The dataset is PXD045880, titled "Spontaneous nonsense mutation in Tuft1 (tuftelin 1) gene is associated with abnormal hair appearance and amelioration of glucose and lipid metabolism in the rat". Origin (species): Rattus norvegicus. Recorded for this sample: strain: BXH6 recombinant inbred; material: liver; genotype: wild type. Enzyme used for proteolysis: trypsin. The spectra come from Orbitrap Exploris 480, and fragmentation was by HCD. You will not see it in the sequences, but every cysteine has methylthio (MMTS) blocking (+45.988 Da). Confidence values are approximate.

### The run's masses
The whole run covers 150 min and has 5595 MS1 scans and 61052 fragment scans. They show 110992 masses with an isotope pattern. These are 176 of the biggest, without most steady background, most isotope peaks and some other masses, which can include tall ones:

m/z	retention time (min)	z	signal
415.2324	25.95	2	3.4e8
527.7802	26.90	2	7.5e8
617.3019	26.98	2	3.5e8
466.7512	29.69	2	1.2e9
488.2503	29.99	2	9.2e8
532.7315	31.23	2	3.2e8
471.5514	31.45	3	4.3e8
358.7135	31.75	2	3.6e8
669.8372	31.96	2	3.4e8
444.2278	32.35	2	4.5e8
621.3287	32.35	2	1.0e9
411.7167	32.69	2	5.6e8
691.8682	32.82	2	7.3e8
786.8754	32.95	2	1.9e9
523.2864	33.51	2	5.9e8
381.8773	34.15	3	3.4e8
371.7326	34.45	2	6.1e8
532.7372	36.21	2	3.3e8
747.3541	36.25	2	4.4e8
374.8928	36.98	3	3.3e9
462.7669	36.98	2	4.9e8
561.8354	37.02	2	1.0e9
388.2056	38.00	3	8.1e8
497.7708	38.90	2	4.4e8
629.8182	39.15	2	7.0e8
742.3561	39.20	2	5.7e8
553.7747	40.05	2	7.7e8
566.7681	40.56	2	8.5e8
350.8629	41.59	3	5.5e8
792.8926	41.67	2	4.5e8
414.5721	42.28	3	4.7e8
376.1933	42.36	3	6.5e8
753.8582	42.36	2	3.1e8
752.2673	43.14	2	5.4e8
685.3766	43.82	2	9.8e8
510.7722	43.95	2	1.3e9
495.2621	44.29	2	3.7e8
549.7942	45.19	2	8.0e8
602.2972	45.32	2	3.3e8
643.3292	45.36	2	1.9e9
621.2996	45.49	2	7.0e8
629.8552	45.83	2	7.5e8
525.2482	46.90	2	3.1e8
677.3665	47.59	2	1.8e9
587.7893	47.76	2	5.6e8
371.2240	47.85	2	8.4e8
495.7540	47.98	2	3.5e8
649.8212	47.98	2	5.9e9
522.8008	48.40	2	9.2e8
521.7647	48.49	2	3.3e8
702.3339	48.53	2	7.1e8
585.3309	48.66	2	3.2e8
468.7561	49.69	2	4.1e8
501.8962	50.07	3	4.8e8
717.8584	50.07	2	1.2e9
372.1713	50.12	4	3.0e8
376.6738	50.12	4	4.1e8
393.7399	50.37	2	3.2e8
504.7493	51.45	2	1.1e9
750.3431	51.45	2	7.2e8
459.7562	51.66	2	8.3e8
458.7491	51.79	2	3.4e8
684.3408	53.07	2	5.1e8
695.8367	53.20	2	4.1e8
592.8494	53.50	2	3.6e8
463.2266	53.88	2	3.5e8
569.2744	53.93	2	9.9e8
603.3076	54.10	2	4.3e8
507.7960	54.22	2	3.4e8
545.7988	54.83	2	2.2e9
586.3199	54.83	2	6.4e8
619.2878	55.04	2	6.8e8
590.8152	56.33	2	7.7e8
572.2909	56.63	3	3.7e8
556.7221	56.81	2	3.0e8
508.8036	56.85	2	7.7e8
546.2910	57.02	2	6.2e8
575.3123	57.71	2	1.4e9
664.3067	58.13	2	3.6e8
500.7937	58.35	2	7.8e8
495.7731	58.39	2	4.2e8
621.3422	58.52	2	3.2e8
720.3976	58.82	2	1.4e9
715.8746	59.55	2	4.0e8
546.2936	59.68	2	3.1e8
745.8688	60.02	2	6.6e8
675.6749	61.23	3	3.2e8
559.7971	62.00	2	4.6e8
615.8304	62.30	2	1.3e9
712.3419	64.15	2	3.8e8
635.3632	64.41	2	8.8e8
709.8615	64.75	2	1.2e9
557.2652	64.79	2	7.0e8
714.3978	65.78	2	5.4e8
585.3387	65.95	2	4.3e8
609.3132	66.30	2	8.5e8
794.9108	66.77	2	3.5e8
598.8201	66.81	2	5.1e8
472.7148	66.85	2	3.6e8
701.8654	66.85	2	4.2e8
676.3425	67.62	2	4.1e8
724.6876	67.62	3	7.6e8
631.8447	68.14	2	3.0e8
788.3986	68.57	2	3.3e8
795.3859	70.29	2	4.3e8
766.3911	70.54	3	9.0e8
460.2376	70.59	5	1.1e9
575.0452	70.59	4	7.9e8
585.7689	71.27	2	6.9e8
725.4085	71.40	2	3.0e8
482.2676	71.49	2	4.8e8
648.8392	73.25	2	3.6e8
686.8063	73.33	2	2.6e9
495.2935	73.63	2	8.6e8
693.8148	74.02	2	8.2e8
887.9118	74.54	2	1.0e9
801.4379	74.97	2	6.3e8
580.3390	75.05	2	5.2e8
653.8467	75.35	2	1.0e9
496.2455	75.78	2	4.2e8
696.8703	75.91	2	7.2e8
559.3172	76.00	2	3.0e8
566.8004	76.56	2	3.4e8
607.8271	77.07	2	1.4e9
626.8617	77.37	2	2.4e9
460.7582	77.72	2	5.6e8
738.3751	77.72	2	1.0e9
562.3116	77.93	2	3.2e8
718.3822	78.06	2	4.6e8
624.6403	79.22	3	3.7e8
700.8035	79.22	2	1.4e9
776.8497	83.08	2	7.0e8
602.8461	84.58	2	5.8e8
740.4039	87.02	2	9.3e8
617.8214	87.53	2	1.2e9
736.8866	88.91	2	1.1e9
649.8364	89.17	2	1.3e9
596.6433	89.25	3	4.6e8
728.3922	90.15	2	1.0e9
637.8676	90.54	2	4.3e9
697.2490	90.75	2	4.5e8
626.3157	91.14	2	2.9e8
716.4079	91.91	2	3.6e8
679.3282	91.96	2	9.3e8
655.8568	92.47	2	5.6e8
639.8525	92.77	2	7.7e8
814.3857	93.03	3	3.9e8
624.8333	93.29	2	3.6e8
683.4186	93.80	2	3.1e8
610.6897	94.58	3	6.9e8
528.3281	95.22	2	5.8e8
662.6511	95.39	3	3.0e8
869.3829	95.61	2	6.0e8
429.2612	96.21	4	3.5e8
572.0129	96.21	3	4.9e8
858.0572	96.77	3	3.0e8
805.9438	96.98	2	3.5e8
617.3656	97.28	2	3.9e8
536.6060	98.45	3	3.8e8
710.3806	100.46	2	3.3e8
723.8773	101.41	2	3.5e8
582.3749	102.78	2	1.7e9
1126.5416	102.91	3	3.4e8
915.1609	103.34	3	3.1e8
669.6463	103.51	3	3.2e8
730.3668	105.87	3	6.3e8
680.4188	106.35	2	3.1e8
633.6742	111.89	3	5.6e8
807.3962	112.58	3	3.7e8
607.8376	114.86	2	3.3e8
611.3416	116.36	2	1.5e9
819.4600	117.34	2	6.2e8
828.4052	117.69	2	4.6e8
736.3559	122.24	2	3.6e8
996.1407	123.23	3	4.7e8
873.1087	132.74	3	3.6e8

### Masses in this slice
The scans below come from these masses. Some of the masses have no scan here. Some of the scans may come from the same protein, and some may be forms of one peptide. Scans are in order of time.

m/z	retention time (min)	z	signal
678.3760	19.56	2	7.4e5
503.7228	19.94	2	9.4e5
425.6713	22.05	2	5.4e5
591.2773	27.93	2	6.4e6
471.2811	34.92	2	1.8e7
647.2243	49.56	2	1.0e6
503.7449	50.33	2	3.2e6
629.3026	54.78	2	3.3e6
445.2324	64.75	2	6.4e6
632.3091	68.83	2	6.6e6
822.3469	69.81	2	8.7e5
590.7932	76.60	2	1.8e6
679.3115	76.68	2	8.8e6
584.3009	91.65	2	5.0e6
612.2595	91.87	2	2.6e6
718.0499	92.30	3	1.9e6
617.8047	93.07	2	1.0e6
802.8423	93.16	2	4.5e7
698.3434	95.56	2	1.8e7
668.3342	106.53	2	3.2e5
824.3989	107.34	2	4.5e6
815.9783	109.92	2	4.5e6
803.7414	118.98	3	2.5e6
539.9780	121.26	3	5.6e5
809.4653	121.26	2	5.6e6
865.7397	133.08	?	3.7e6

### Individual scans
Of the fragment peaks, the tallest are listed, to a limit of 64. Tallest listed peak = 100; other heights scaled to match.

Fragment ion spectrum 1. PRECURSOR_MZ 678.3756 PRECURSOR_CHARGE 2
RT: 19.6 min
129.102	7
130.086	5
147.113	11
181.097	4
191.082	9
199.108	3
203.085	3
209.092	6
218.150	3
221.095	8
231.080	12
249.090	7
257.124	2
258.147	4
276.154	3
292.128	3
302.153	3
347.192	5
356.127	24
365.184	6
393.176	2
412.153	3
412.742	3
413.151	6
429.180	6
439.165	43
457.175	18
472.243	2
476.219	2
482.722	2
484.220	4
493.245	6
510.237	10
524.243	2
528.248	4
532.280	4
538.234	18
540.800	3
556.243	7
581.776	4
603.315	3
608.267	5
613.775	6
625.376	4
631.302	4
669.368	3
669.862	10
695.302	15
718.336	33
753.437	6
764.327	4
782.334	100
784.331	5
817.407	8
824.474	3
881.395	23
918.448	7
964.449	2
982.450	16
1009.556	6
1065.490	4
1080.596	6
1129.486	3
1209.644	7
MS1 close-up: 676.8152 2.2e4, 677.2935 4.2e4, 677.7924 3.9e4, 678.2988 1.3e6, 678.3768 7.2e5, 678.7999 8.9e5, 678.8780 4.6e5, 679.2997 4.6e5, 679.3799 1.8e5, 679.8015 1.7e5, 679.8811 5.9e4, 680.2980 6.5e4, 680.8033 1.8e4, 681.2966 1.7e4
Peak identities: y1-H2O = 129.102, y1-NH3 = 130.086, y1 = 147.113, y2-H2O = 258.147, y2 = 276.154, y6++ = 302.153, y3 = 347.192, b7++ = 412.742, y5 = 532.280, b10++ = 540.800, y6 = 603.315, b5 = 625.376, prec-H2O++ = 669.368, prec-NH3++ = 669.862, b6 = 753.437, b7 = 824.474, b9 = 1009.556, b10 = 1080.596, b11 = 1209.644
Peptide: RLQQVQAGQAEK (confidence 99%)
Protein: Phenylalanine--tRNA ligase alpha subunit (Farsa, Q505J8)
Looks chimeric with: EPM(ox)TVSSDQM(ox)AK/2 at m/z 678.30, with y2 = 218.150, y3 = 365.184, y4 = 493.245, y5 = 608.267, y6 = 695.302, y7 = 782.334, y9 = 982.450, y10 = 1129.486

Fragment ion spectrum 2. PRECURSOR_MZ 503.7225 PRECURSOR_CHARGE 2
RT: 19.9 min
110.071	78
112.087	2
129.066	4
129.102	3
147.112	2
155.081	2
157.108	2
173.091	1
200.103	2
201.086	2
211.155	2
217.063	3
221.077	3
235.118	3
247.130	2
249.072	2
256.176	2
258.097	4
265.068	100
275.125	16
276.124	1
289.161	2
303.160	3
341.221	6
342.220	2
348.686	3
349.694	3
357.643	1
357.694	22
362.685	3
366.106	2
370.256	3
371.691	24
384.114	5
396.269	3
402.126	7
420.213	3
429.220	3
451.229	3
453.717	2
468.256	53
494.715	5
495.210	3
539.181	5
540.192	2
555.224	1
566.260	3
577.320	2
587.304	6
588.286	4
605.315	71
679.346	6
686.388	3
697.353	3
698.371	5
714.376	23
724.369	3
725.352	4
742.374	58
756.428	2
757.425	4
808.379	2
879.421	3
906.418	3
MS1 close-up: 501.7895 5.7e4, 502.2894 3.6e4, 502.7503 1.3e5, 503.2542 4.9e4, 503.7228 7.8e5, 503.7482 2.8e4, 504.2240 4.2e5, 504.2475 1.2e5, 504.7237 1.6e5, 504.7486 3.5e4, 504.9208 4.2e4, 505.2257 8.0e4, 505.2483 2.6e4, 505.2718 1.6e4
Peak identities: imm H = 110.071, imm R-NH3 = 112.087, int(HP) = 235.118, int(HH-CO) = 247.130, b2 = 256.176, y2 = 265.068, int(HH) = 275.125, b5++ = 303.160, b6-H2O++ = 362.685, b6++ = 371.691, y3-H2O = 384.114, y3 = 402.126, b7++ = 420.213, b4-NH3 = 451.229, b4 = 468.256, prec-H2O++ = 494.715, prec-NH3++ = 495.210, y4 = 539.181, a5 = 577.320, b5-H2O = 587.304, b5-NH3 = 588.286, b5 = 605.315, a6 = 714.376, b6-H2O = 724.369, b6-NH3 = 725.352, b6 = 742.374
Peptide: RVPDHHPC (confidence 99%)
Protein: T-complex protein 1 subunit beta (Cct2, Q5XIM9)

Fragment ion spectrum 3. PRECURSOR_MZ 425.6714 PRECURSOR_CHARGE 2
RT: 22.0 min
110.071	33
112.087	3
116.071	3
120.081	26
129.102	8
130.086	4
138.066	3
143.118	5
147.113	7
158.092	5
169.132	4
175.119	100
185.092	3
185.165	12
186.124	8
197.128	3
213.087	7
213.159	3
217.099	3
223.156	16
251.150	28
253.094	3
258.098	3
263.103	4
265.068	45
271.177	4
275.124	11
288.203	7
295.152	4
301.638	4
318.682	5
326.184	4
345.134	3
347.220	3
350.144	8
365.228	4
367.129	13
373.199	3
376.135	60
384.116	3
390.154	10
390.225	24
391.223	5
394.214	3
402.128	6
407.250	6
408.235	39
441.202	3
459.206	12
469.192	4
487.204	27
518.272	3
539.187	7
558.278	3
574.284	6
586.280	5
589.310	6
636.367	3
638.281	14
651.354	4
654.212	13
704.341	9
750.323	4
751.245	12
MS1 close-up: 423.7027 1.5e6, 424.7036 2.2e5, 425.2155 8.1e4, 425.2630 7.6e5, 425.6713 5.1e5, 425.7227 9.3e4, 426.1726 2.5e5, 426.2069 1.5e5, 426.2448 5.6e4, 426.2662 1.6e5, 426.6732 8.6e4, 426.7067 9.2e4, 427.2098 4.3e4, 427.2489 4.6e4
Compared with scan 2, the neutral mass is about 156.10 Da lighter. Recurring here: that scan's y2, y3 and y4. Shifted by that mass: that scan's b6 to 586.280 (b5 here).
Peak identities: imm H = 110.071, a2 = 169.132, b2 = 197.128, y2 = 265.068, int(PDH) = 350.144, y6-H2O++ = 367.129, y6++ = 376.135, y3-H2O = 384.116, int(DHH) = 390.154, y3 = 402.128, int(PDHH) = 487.204, y4 = 539.187, a5 = 558.278, b5 = 586.280, y5 = 654.212
Peptide: VPDHHPC (confidence 98%)
Protein: T-complex protein 1 subunit beta (Cct2, Q5XIM9)

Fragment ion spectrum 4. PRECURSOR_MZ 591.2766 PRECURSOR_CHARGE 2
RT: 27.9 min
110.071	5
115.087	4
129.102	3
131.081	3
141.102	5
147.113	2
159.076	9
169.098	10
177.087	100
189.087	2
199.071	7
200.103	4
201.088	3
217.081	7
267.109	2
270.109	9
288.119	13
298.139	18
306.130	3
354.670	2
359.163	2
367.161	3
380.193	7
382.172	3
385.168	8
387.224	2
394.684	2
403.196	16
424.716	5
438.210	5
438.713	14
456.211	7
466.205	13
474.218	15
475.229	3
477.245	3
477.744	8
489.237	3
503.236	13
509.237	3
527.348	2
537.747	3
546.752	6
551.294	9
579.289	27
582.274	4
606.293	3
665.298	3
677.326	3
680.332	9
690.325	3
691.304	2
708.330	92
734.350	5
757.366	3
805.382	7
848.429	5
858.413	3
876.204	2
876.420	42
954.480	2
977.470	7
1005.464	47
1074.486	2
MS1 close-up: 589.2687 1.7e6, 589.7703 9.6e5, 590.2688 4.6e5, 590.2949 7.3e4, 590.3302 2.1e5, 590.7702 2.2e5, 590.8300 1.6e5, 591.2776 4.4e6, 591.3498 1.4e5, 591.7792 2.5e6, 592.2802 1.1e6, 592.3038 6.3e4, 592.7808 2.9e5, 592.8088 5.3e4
Peak identities: imm H = 110.071, int(PA-CO) = 141.102, y2-H2O = 159.076, int(PA) = 169.098, y2 = 177.087, int(ES-CO) = 189.087, int(ES-H2O) = 199.071, b2 = 200.103, int(AE) = 201.088, int(ES) = 217.081, int(EH) = 267.109, y3-H2O = 288.119, int(EPA) = 298.139, y3 = 306.130, b6++ = 354.670, int(EHL) = 380.193, b7-NH3++ = 394.684, b7++ = 403.196, a4 = 438.210, b8++ = 438.713, y5-H2O = 456.211, b4 = 466.205, y5 = 474.218, int(HLEP) = 477.245, b9++ = 503.236, int(EHLE) = 509.237, b10-H2O++ = 537.747, b10++ = 546.752, a5 = 551.294, b5 = 579.289, prec-H2O++ = 582.274, a6 = 680.332, b6-H2O = 690.325, b6-NH3 = 691.304, b6 = 708.330, b7 = 805.382, a8 = 848.429, b8-H2O = 858.413, b8 = 876.420, a9 = 977.470, b9 = 1005.464, b10-H2O = 1074.486
Peptide: AQEHLEPAESA (confidence 99%)
Protein: Ubiquinone biosynthesis O-methyltransferase, mitochondrial (Coq3, Q63159)

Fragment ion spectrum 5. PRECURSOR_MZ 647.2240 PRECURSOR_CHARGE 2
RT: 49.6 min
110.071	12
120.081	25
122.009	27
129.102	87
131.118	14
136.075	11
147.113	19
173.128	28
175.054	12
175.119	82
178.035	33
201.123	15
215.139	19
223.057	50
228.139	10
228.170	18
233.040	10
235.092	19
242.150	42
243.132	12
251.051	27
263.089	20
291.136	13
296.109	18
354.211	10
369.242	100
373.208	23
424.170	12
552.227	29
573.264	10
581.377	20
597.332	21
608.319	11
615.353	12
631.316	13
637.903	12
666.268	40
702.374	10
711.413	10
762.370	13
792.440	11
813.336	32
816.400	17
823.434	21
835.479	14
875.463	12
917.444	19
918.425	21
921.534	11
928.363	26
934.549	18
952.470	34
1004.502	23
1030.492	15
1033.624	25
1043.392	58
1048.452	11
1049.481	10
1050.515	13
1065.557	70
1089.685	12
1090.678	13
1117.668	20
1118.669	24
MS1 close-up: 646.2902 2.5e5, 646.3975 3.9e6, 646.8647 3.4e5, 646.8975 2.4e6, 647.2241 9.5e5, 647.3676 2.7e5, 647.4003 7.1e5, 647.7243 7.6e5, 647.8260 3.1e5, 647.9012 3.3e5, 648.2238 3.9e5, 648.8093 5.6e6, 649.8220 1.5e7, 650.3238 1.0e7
Peak identities: imm F = 120.081, a1 = 122.009, y1-H2O = 129.102, y1 = 147.113, a2 = 223.057, b2-H2O = 233.040, b2 = 251.051, y2 = 296.109, y3 = 424.170, y5 = 552.227, y6 = 666.268, y7 = 813.336, y8 = 928.363, y9 = 1043.392
Peptide: CTDDFNGAQCK (confidence 99%)
Protein: 26S proteasome regulatory subunit 6A (Psmc3, Q63569)

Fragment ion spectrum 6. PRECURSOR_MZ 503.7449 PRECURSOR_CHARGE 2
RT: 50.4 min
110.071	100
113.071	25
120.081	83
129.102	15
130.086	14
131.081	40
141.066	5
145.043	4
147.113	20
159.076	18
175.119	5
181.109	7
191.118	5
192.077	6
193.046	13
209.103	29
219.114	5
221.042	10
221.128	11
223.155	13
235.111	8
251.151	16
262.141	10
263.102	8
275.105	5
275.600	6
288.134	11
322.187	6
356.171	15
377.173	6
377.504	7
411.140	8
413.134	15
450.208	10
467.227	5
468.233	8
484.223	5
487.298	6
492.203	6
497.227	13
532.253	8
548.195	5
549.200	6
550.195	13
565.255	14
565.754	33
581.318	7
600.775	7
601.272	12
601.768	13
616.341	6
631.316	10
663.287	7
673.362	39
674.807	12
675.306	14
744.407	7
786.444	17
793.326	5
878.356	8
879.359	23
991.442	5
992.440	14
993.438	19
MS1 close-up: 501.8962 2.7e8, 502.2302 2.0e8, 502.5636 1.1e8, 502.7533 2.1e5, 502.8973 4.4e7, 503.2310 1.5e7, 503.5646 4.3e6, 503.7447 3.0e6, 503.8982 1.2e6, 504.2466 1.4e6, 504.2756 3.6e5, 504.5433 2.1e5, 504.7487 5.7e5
Peak identities: y1 = 175.119, a2 = 193.046, b2 = 221.042, y4 = 487.298, y5 = 616.341, y6 = 673.362, y7 = 786.444
Peptide: ACLGEQLAR (confidence 90%)
Protein: Cytochrome P450 2J3 (Cyp2j3, P51590) (or a close relative)

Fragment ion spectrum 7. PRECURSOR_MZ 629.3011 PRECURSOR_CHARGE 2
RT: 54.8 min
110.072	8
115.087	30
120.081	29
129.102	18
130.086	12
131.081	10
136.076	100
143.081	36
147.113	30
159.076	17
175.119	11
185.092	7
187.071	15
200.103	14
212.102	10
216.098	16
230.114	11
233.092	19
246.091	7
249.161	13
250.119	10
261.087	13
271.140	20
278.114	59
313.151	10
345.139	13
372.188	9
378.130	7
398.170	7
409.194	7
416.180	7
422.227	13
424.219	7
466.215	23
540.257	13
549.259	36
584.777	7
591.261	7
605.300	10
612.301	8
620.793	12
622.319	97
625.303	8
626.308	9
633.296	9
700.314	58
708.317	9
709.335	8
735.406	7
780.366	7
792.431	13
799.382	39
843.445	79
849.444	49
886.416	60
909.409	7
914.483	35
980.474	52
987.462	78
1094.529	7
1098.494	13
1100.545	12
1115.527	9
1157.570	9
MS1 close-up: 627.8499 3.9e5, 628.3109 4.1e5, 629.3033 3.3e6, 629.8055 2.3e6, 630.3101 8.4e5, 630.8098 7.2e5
Peak identities: a2 = 115.087, y1-H2O = 129.102, y1-NH3 = 130.086, imm Y = 136.076, b2 = 143.081, y1 = 147.113, int(AQ) = 200.103, int(QT-H2O) = 212.102, int(QT) = 230.114, b3 = 271.140, b4 = 372.188, y3 = 409.194, y4 = 466.215, y10-H2O++ = 549.259, y11-H2O++ = 584.777, b7-NH3 = 612.301, prec-NH3++ = 620.793, y6 = 700.314, y7 = 799.382, y8 = 886.416, y9 = 987.462, y10-NH3 = 1098.494, y10 = 1115.527
Peptide: AAQTSVAYGCIK (confidence 99%)
Protein: Arginine--tRNA ligase, cytoplasmic (Rars1, P40329)
Looks chimeric with: TGGEAPEDLLEK/2 at m/z 629.81, with b2 = 159.076, b3 = 216.098, b4 = 345.139, b5 = 416.180, y7 = 843.445, y8 = 914.483, y10 = 1100.545, y11 = 1157.570

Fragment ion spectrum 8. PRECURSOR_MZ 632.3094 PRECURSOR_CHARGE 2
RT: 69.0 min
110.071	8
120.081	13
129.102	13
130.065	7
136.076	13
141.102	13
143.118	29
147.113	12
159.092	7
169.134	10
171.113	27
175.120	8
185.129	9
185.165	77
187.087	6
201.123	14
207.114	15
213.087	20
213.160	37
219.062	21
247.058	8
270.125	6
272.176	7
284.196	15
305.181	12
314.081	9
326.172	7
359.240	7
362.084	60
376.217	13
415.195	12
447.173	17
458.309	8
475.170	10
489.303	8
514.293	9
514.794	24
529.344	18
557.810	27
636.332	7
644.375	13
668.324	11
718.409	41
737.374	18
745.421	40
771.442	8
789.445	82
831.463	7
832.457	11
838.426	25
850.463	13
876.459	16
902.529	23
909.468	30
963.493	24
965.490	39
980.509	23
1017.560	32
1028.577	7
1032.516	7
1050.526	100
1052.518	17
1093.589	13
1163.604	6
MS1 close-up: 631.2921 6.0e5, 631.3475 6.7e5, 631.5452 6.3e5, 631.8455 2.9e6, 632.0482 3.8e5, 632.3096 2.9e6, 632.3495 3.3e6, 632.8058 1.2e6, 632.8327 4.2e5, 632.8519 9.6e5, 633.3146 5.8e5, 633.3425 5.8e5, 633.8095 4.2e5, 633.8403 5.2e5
Peak identities: y1-H2O = 129.102, y1 = 147.113, a2 = 219.062, b2 = 247.058, y3 = 305.181, int(PDI) = 326.172, b3 = 362.084, y4 = 376.217, a4 = 447.173, b4 = 475.170, y5 = 489.303, y11++ = 557.810, y7 = 718.409, y8-H2O = 771.442, y8 = 789.445, y9 = 902.529, y10 = 1017.560
Peptide: CPDIATQLAGTK (confidence 99%)
Protein: Glutathione synthetase (Gss, P46413)
Looks chimeric with: AVLAAGLYDSVGK/2 at m/z 632.35, with b2 = 171.113, b3 = 284.196, y6 = 668.324, y8 = 838.426, y9 = 909.468, y10 = 980.509, y11 = 1093.589

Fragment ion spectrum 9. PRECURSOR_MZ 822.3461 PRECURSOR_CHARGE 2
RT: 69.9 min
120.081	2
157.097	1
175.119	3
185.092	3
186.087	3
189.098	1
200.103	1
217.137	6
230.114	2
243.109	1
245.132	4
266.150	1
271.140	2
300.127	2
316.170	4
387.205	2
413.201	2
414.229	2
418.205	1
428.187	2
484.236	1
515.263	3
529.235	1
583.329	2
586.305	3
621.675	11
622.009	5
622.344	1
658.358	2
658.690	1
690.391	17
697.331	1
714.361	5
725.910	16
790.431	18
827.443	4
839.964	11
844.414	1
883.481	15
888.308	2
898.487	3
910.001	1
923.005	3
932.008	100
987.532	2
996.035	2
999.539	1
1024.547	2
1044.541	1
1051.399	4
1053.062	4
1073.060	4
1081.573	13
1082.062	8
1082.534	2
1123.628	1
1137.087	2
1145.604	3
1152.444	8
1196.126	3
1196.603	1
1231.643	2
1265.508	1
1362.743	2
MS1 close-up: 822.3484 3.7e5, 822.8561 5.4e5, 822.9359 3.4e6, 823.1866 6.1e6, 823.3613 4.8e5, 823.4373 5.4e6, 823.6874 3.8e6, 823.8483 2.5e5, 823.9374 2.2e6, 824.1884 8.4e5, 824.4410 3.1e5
Peak identities: imm F = 120.081, y1 = 175.119, y8 = 1051.399, y9 = 1152.444, y10 = 1265.508
Peptide: FGSSITYTCNEGYR (confidence 90%)
Protein: Complement component receptor 1-like protein (Cr1l, Q63135)

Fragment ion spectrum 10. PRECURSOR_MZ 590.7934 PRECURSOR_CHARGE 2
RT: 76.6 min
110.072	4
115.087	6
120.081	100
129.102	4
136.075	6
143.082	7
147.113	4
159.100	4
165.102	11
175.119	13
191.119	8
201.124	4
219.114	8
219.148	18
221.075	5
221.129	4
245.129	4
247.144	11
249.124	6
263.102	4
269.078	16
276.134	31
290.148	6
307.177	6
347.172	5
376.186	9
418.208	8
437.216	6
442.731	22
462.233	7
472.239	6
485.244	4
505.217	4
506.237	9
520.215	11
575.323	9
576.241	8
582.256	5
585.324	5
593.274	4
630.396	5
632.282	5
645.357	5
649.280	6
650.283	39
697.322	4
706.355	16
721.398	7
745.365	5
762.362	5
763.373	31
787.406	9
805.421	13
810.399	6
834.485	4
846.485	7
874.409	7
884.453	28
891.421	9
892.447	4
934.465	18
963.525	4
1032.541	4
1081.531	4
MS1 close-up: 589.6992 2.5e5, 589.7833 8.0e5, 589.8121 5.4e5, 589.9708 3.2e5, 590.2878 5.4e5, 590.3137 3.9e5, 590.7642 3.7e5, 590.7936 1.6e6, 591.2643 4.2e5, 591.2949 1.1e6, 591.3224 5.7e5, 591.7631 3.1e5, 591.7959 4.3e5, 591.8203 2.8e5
Peak identities: imm F = 120.081, y1 = 175.119, y2 = 290.148, y3 = 347.172, y4 = 418.208, b8-H2O++ = 437.216, b4 = 506.237, b6-H2O = 745.365, y7 = 762.362, b6 = 763.373, b8-NH3 = 874.409, b8 = 891.421
Peptide: RFDSEKAGDR (confidence 95%)
Protein: 26S proteasome regulatory subunit 6A (Psmc3, Q63569)
Looks chimeric with: VFEVMLATDR/2 at m/z 590.81, with b2 = 247.144, b3 = 376.186, y4 = 462.233, y6 = 706.355, y7 = 805.421, y8 = 934.465, y9 = 1081.531

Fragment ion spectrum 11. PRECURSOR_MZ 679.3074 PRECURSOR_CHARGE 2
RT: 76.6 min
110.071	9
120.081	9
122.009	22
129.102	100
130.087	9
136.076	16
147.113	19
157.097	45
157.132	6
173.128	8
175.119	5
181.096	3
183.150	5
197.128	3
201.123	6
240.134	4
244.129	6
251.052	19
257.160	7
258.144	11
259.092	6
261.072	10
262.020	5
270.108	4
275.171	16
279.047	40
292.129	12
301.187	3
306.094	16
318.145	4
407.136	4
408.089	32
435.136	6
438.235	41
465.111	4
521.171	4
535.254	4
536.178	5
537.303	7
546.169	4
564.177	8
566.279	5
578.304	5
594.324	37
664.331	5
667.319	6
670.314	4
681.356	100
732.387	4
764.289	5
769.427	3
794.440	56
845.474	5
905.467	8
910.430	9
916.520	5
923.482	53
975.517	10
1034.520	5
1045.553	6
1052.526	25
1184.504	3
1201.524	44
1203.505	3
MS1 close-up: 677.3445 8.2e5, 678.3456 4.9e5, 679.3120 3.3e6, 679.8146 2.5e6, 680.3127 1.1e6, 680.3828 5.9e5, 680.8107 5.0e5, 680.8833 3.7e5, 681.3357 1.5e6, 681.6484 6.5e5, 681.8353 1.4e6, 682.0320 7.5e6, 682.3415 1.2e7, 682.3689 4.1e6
Peak identities: a2 = 129.102, y1-NH3 = 130.087, imm Y = 136.076, y1 = 147.113, b2 = 157.097, int(IS-CO) = 173.128, int(IS) = 201.123, int(SGV) = 244.129, int(CE-CO) = 251.052, y2-H2O = 257.160, y2-NH3 = 258.144, int(EE) = 259.092, y2 = 275.171, int(CE) = 279.047, int(YQ) = 292.129, b3 = 306.094, int(CEE) = 408.089, b4 = 435.136, y3 = 438.235, int(CEEI) = 521.171, y4 = 537.303, b5-H2O = 546.169, b5 = 564.177, y5 = 594.324, y6-NH3 = 664.331, y6 = 681.356, b7 = 764.289, y7 = 794.440, y8-H2O = 905.467, y8 = 923.482, y9-H2O = 1034.520, y9 = 1052.526, y10-NH3 = 1184.504, y10 = 1201.524
Peptide: GVCEEISGVYQK (confidence 99%)
Protein: Protein AMBP (Ambp, Q64240)

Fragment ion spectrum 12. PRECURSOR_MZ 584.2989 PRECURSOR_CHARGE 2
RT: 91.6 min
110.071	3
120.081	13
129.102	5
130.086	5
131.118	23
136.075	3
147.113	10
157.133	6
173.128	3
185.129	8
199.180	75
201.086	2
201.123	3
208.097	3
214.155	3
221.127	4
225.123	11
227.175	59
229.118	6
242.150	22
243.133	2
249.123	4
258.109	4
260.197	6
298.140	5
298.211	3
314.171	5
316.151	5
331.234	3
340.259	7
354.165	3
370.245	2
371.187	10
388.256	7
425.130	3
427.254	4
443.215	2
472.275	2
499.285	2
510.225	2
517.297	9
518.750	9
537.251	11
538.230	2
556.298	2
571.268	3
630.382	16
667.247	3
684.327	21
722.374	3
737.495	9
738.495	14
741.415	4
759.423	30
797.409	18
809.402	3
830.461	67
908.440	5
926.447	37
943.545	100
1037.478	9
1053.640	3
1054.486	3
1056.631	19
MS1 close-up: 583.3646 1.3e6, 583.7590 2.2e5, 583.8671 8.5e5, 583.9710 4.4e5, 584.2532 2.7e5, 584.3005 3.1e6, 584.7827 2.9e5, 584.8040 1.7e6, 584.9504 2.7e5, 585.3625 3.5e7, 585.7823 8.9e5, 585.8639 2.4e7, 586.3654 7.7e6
Peak identities: imm F = 120.081, y1-H2O = 129.102, y1-NH3 = 130.086, y1 = 147.113, a2 = 214.155, b2-NH3 = 225.123, b2 = 242.150, y2 = 260.197, y3 = 331.234, b3-NH3 = 354.165, int(FGCA) = 425.130, y9-H2O++ = 518.750, y5 = 537.251, y6 = 684.327, y7 = 797.409, y8-H2O = 908.440, y8 = 926.447, y9-NH3 = 1037.478
Peptide: LQELFGCAIK (confidence 95%)
Protein: Arginine--tRNA ligase, cytoplasmic (Rars1, P40329)

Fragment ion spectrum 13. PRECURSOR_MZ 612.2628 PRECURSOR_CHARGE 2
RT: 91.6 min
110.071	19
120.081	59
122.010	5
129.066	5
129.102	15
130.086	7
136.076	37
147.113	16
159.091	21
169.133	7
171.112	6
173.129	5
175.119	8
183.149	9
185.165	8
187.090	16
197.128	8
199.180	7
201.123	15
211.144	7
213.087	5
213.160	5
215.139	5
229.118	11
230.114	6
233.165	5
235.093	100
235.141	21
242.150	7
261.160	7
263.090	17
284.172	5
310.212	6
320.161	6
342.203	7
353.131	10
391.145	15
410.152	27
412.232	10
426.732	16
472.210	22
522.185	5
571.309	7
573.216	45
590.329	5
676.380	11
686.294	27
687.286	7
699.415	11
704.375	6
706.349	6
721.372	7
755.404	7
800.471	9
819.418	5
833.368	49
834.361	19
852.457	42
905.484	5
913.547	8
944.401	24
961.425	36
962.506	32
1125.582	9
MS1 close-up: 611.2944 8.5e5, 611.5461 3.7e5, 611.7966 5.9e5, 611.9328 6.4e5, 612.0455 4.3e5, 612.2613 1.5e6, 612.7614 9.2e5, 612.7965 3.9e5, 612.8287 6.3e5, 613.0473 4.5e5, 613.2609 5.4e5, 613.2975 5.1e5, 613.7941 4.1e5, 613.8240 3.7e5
Peak identities: imm F = 120.081, a1 = 122.010, y1-H2O = 129.102, y1-NH3 = 130.086, imm Y = 136.076, y1 = 147.113, int(FI-CO) = 233.165, a2 = 235.093, int(IQ) = 242.150, int(FI) = 261.160, b2 = 263.090, y3 = 353.131, b3 = 391.145, y4 = 410.152, y5 = 573.216, y6 = 686.294, y7 = 833.368, y8-NH3 = 944.401, y8 = 961.425
Peptide: CIQFIYGGCK (confidence 99%)
Protein: Protein AMBP (Ambp, Q64240)

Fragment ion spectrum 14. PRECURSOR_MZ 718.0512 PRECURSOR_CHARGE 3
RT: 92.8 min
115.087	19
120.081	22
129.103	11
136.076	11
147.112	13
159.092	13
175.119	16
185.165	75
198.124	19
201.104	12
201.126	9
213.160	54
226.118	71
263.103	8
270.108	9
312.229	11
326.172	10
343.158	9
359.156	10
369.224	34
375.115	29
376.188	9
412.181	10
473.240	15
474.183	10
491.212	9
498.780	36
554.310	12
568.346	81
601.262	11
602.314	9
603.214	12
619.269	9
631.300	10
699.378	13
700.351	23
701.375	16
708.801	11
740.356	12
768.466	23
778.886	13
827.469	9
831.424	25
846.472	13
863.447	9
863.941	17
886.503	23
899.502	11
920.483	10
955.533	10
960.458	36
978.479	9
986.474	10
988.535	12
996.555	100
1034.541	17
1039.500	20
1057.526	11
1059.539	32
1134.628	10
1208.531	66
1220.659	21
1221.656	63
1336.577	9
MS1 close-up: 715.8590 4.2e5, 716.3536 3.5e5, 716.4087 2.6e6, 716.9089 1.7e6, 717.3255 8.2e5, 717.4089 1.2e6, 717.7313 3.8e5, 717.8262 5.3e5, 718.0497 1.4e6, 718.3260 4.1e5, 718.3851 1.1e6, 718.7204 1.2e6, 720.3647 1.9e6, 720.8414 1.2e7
Peak identities: y1-H2O = 129.103, y1 = 147.112, b3-H2O = 270.108, b4 = 359.156, b5-H2O = 412.181, y9++ = 498.780, y5 = 568.346, b9-H2O = 740.356, y7 = 768.466, y8 = 899.502, b11 = 986.474, y20-H2O++ = 988.535, y9 = 996.555, b12-H2O = 1039.500, b12 = 1057.526
Peptide: GTEAAGATVVEAVPMSLPPQVK (confidence 90%)
Protein: Alpha-1-antiproteinase (Serpina1, P17475)

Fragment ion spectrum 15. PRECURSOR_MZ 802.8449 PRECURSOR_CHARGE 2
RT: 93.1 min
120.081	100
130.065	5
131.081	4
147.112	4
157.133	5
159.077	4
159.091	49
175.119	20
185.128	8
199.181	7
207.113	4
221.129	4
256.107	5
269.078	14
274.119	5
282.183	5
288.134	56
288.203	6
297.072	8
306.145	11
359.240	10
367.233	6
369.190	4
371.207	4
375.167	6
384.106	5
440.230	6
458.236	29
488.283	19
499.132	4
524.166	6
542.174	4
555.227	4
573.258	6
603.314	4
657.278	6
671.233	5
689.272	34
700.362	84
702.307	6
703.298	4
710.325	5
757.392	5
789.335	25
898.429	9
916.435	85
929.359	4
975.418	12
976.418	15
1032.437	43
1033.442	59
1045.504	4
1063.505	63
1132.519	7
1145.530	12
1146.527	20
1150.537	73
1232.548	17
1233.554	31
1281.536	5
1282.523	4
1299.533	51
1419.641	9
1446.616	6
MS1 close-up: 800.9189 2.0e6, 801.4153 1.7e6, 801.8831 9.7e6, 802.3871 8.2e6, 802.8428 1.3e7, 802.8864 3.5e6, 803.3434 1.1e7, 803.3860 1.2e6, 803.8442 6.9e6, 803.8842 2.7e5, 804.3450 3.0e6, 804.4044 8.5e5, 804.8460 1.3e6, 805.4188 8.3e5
Peak identities: imm F = 120.081, a2 = 131.081, b2 = 159.077, y1 = 175.119, int(FC-CO) = 269.078, b3-H2O = 288.134, y2 = 288.203, int(FC) = 297.072, b3 = 306.145, y3 = 359.240, int(FCS) = 384.106, y4 = 488.283, int(CSFD) = 499.132, b5-H2O = 524.166, b5 = 542.174, y5 = 603.314, b6-H2O = 671.233, y6 = 700.362, y8-H2O = 898.429, y8 = 916.435, y9-H2O = 1045.504, y9 = 1063.505, y10-H2O = 1132.519, y10 = 1150.537, y11 = 1299.533
Peptide: GTFCSFDTPDEAIR (confidence 99%)
Protein: 4-aminobutyrate aminotransferase, mitochondrial (Abat, P50554)
Looks chimeric with: LAWSLGWSEDGPER/2 at m/z 801.88, with b2 = 185.128, b3 = 371.207, b4 = 458.236, y5 = 573.258, y6 = 702.307, y7 = 789.335, y8 = 975.418, y9 = 1032.437, b10 = 1145.530, y11 = 1232.548

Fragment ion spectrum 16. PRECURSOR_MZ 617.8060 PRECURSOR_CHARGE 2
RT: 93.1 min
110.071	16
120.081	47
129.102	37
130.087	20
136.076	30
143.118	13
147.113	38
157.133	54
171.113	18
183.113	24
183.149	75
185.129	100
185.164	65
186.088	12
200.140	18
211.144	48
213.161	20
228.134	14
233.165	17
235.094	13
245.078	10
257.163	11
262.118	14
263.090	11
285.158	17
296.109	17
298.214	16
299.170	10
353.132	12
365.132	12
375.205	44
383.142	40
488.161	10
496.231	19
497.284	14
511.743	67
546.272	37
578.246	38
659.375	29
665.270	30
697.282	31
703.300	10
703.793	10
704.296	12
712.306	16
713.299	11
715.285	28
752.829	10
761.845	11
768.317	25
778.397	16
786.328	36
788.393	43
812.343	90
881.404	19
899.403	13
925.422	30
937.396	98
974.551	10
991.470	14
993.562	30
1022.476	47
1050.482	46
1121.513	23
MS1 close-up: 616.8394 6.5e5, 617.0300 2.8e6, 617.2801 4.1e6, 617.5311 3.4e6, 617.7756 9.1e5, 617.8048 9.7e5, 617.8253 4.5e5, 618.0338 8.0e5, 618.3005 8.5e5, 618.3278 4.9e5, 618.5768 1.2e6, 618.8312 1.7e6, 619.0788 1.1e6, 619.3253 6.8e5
Peak identities: y1-H2O = 129.102, y1-NH3 = 130.087, y1 = 147.113, a2 = 157.133, b2 = 185.129, int(LGN) = 285.158, b3 = 298.214, y3 = 375.205, y5 = 546.272, y7 = 788.393, y8 = 937.396, y9 = 1050.482, y10 = 1121.513
Peptide: LALCELGNPMK (confidence 99%)
Protein: Integrin alpha-IIb (Itga2b, A0A8I6GGN2)

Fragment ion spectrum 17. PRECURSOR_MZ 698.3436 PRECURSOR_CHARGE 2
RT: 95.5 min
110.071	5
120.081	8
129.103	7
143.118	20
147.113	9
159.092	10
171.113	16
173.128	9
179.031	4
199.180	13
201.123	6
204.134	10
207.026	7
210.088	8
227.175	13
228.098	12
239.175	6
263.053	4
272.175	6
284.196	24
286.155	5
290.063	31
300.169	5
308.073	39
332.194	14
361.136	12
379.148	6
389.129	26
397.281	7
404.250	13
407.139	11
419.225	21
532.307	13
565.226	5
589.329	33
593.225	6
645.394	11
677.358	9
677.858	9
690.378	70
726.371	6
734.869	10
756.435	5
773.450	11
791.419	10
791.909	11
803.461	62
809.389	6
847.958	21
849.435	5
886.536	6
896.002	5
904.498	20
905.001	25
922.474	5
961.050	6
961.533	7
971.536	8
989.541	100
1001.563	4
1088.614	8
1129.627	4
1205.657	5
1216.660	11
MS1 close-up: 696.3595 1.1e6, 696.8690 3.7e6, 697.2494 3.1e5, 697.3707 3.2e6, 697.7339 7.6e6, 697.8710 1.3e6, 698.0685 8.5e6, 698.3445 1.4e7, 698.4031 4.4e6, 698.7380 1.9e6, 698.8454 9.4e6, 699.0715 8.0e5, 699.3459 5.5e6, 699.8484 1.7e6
Peak identities: y1-H2O = 129.103, int(GL-CO) = 143.118, y1 = 147.113, imm W = 159.092, int(GL) = 171.113, int(TV-CO) = 173.128, a2 = 179.031, int(TV) = 201.123, y2 = 204.134, b2 = 207.026, int(WL-CO) = 272.175, int(VW) = 286.155, b3-H2O = 290.063, int(WL) = 300.169, b3 = 308.073, y4 = 332.194, a4 = 379.148, b4-H2O = 389.129, b4 = 407.139, y5 = 419.225, y6 = 532.307, a5 = 565.226, y7 = 589.329, b5 = 593.225, y8 = 690.378, y9 = 803.461, y10-H2O = 971.536, y10 = 989.541, y11 = 1088.614
Peptide: GCTVWLTGLSGAGK (confidence 99%)
Protein: 3'-phosphoadenosine 5'-phosphosulfate synthase 2 (Papss2, F7FL77)

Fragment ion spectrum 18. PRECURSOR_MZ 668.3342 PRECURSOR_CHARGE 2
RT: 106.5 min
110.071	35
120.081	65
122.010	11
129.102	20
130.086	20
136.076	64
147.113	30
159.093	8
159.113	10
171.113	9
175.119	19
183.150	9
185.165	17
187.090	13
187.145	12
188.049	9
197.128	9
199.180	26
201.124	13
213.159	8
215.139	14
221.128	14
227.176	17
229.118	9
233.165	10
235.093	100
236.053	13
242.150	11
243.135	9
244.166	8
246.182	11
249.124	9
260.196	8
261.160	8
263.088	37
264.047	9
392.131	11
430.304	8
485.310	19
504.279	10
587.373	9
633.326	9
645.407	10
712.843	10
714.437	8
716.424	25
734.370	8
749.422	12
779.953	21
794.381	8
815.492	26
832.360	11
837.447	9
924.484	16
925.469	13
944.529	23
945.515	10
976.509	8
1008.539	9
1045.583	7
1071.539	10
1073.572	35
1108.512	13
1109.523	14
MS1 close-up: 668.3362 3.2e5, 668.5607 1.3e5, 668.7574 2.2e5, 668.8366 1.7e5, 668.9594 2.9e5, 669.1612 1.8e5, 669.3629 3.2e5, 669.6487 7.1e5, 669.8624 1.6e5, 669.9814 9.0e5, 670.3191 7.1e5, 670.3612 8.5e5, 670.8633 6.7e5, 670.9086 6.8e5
Peak identities: a1 = 122.010, y1-H2O = 129.102, y1-NH3 = 130.086, y1 = 147.113, a2 = 235.093, y2 = 246.182, b2 = 263.088, b3 = 392.131, y5 = 587.373, y6 = 716.424, y7 = 815.492, y8 = 944.529, y9 = 1073.572
Peptide: CLEEVEDLIVK (confidence 99%)
Protein: 4-aminobutyrate aminotransferase, mitochondrial (Abat, P50554)

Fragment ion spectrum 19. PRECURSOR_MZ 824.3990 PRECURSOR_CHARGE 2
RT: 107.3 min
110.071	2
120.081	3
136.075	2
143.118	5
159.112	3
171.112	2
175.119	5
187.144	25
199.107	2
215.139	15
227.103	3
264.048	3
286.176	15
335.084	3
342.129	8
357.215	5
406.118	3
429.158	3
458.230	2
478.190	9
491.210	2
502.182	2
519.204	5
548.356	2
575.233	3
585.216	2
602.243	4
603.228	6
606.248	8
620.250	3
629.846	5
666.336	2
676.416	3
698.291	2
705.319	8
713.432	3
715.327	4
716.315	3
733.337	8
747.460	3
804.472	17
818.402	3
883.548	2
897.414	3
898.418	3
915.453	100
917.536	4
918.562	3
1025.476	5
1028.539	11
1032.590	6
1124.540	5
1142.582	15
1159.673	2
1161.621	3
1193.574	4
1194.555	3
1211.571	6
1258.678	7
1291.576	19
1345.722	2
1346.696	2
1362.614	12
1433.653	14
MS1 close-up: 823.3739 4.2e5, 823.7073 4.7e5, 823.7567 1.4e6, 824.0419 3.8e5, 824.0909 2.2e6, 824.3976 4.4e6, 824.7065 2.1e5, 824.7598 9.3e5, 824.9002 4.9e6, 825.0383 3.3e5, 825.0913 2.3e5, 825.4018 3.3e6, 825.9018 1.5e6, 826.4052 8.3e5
Peak identities: y1 = 175.119, a2 = 187.144, b2 = 215.139, int(CN) = 264.048, b3 = 286.176, int(ACN) = 335.084, b4 = 357.215, int(AACN) = 406.118, y8++ = 458.230, y4 = 478.190, b6-H2O = 602.243, b6-NH3 = 603.228, y5 = 606.248, b6 = 620.250, y6 = 705.319, b7-H2O = 715.327, b7-NH3 = 716.315, b7 = 733.337, y7 = 818.402, y8-NH3 = 898.418, y8 = 915.453, y9 = 1028.539, y10 = 1142.582, y11 = 1291.576, y12 = 1362.614, y13 = 1433.653
Peptide: TIAACNLPIVQGPCR (confidence 99%)
Protein: Protein AMBP (Ambp, Q64240)

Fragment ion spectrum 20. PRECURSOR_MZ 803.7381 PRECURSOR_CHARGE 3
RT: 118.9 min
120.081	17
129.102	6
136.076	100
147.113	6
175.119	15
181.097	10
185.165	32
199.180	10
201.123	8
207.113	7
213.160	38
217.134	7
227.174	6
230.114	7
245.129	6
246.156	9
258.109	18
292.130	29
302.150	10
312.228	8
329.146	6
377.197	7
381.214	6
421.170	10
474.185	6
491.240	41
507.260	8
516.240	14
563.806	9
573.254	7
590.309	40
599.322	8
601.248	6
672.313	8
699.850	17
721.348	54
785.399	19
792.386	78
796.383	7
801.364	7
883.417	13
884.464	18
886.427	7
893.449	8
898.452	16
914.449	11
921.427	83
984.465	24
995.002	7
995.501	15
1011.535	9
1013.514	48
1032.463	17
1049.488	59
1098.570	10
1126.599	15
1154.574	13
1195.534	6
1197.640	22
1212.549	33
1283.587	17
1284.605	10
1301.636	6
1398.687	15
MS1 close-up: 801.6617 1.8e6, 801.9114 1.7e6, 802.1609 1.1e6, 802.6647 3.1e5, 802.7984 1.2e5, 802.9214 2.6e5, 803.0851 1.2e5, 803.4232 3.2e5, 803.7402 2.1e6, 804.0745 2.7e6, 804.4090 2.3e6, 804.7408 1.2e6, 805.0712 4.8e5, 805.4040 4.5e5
Peak identities: imm Y = 136.076, y1 = 175.119, a2 = 185.165, int(VT) = 201.123, b2 = 213.160, int(TQ) = 230.114, y2 = 246.156, int(QE) = 258.109, int(YQ) = 292.130, b3 = 312.228, int(QEA) = 329.146, y3 = 377.197, int(YQE) = 421.170, int(TQED) = 474.185, y4 = 491.240, y9-H2O++ = 516.240, y5 = 590.309, y6 = 721.348, b7 = 785.399, y7 = 792.386, b8 = 884.464, y8 = 921.427, b9-H2O = 995.501, b9 = 1013.514, y9-NH3 = 1032.463, y9 = 1049.488, b10 = 1126.599, y10-NH3 = 1195.534, b11 = 1197.640, y10 = 1212.549, y11 = 1283.587
Peptide: LVVTQEDVELAYQEAMVNMAR (confidence 99%)
Protein: Selenide, water dikinase 1 (Sephs1, A6JLZ9)

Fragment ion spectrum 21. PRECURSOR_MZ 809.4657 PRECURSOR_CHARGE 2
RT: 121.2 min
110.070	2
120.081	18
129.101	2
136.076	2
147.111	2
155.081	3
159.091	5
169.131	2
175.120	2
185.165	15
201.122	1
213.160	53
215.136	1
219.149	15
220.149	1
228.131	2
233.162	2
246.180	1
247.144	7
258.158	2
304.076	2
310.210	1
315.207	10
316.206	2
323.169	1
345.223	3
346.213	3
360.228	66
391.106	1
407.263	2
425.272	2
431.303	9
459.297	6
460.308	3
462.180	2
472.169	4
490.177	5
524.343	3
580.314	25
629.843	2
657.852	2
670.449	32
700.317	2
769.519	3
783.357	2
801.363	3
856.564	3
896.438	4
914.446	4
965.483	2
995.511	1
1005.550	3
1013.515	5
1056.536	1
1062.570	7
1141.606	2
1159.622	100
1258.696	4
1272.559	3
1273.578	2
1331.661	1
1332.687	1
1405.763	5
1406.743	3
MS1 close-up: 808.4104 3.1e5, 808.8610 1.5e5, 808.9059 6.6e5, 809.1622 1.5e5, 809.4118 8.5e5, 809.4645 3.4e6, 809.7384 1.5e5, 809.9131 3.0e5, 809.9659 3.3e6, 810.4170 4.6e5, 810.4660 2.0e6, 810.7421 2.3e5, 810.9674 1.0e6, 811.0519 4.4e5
Peak identities: imm F = 120.081, y1-H2O = 129.101, y1 = 147.111, int(PG) = 155.081, a2 = 185.165, b2 = 213.160, int(VF-CO) = 219.149, y2 = 246.180, int(VF) = 247.144, int(PGC) = 304.076, int(VPL) = 310.210, int(VFV) = 346.213, b3 = 360.228, int(PLTI) = 425.272, a4 = 431.303, b4 = 459.297, y4 = 460.308, int(PGCSV) = 490.177, int(PLTIV) = 524.343, y11++ = 580.314, y12++ = 629.843, y6 = 670.449, y7 = 769.519, y9 = 1005.550, y10 = 1062.570, y11-H2O = 1141.606, y11 = 1159.622, y12 = 1258.696, y13 = 1405.763
Peptide: IVFVPGCSVPLTIVK (confidence 99%)
Protein: Arginine--tRNA ligase, cytoplasmic (Rars1, P40329)

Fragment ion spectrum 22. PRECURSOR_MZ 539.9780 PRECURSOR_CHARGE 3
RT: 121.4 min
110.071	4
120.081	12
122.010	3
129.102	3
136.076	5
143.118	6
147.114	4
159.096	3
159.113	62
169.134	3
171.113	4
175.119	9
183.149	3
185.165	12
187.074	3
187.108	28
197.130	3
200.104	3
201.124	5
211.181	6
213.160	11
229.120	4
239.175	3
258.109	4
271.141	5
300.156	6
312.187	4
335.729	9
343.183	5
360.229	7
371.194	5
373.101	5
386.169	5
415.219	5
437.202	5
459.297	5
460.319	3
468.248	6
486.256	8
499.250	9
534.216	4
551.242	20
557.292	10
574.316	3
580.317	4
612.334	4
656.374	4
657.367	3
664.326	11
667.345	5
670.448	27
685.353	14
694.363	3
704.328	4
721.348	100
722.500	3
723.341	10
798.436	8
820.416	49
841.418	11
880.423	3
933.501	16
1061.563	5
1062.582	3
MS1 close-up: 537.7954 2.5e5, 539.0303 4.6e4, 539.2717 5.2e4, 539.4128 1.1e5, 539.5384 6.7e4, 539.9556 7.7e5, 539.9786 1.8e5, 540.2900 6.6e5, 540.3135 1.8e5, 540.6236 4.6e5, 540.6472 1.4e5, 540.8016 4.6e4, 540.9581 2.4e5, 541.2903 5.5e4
The same neutral mass as scan 21, at another charge and at about the same time. The peaks in common include that scan's b2, b3, b4, y1, y4, y6, y10 and y11++.
Peak identities: imm F = 120.081, y1-H2O = 129.102, y1 = 147.114, a2 = 185.165, b2 = 213.160, y6++ = 335.729, b3 = 360.229, b4 = 459.297, y4 = 460.319, y11++ = 580.317, y6 = 670.448, y10 = 1062.582
Peptide: IVFVPGCSVPLTIVK (confidence 99%)
Protein: Arginine--tRNA ligase, cytoplasmic (Rars1, P40329)
Looks chimeric with: SVLDAAQIVGLNCLR/3 at m/z 539.96, with y1 = 175.119, b2 = 187.108, b4 = 415.219, y3 = 437.202, b5 = 486.256, y4 = 551.242, b6 = 557.292, y5 = 664.326, b7 = 685.353, y6 = 721.348, b8 = 798.436, y7 = 820.416, y8 = 933.501, y9 = 1061.563

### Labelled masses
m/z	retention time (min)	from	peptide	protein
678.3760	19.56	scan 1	RLQQVQAGQAEK	Farsa
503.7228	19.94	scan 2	RVPDHHPC	Cct2
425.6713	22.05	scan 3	VPDHHPC	Cct2
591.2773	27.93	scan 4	AQEHLEPAESA	Coq3
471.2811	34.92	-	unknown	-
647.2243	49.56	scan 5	CTDDFNGAQCK	Psmc3
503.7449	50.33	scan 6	ACLGEQLAR	Cyp2j3 (or a close relative)
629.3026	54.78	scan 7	AAQTSVAYGCIK	Rars1
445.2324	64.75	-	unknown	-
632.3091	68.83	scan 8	CPDIATQLAGTK	Gss
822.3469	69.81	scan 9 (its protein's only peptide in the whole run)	FGSSITYTCNEGYR	Cr1l (rests on one peptide)
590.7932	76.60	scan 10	RFDSEKAGDR	Psmc3
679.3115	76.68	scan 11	GVCEEISGVYQK	Ambp
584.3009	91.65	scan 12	LQELFGCAIK	Rars1
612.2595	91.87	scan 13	CIQFIYGGCK	Ambp
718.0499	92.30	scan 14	GTEAAGATVVEAVPMSLPPQVK	Serpina1
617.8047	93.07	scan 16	LALCELGNPMK	Itga2b
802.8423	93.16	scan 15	GTFCSFDTPDEAIR	Abat
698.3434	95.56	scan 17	GCTVWLTGLSGAGK	Papss2
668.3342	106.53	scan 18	CLEEVEDLIVK	Abat
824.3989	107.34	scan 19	TIAACNLPIVQGPCR	Ambp
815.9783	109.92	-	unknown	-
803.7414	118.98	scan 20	LVVTQEDVELAYQEAMVNMAR	Sephs1
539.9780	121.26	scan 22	IVFVPGCSVPLTIVK	Rars1
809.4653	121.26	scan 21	IVFVPGCSVPLTIVK	Rars1
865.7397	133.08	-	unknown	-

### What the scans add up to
- Scans 2 and 3: 2 peptides of T-complex protein 1 subunit beta (Cct2, Q5XIM9). These scans cover residues 528-535 of its 535 residues.
- Scans 5 and 10: 2 peptides of 26S proteasome regulatory subunit 6A (Psmc3, Q63569). These scans cover residues 295-304 and 387-397 of its 439 residues.
- Scans 7, 12, 21 and 22: 3 peptides of Arginine--tRNA ligase, cytoplasmic (Rars1, P40329). These scans cover residues 80-89, 363-377 and 493-504 of its 660 residues.
- Scans 11, 13 and 19: 3 peptides of Protein AMBP (Ambp, Q64240). These scans cover residues 88-99, 282-296 and 311-320 of its 349 residues.
- Scans 15 and 18: 2 peptides of 4-aminobutyrate aminotransferase, mitochondrial (Abat, P50554). These scans cover residues 269-279 and 437-450 of its 500 residues.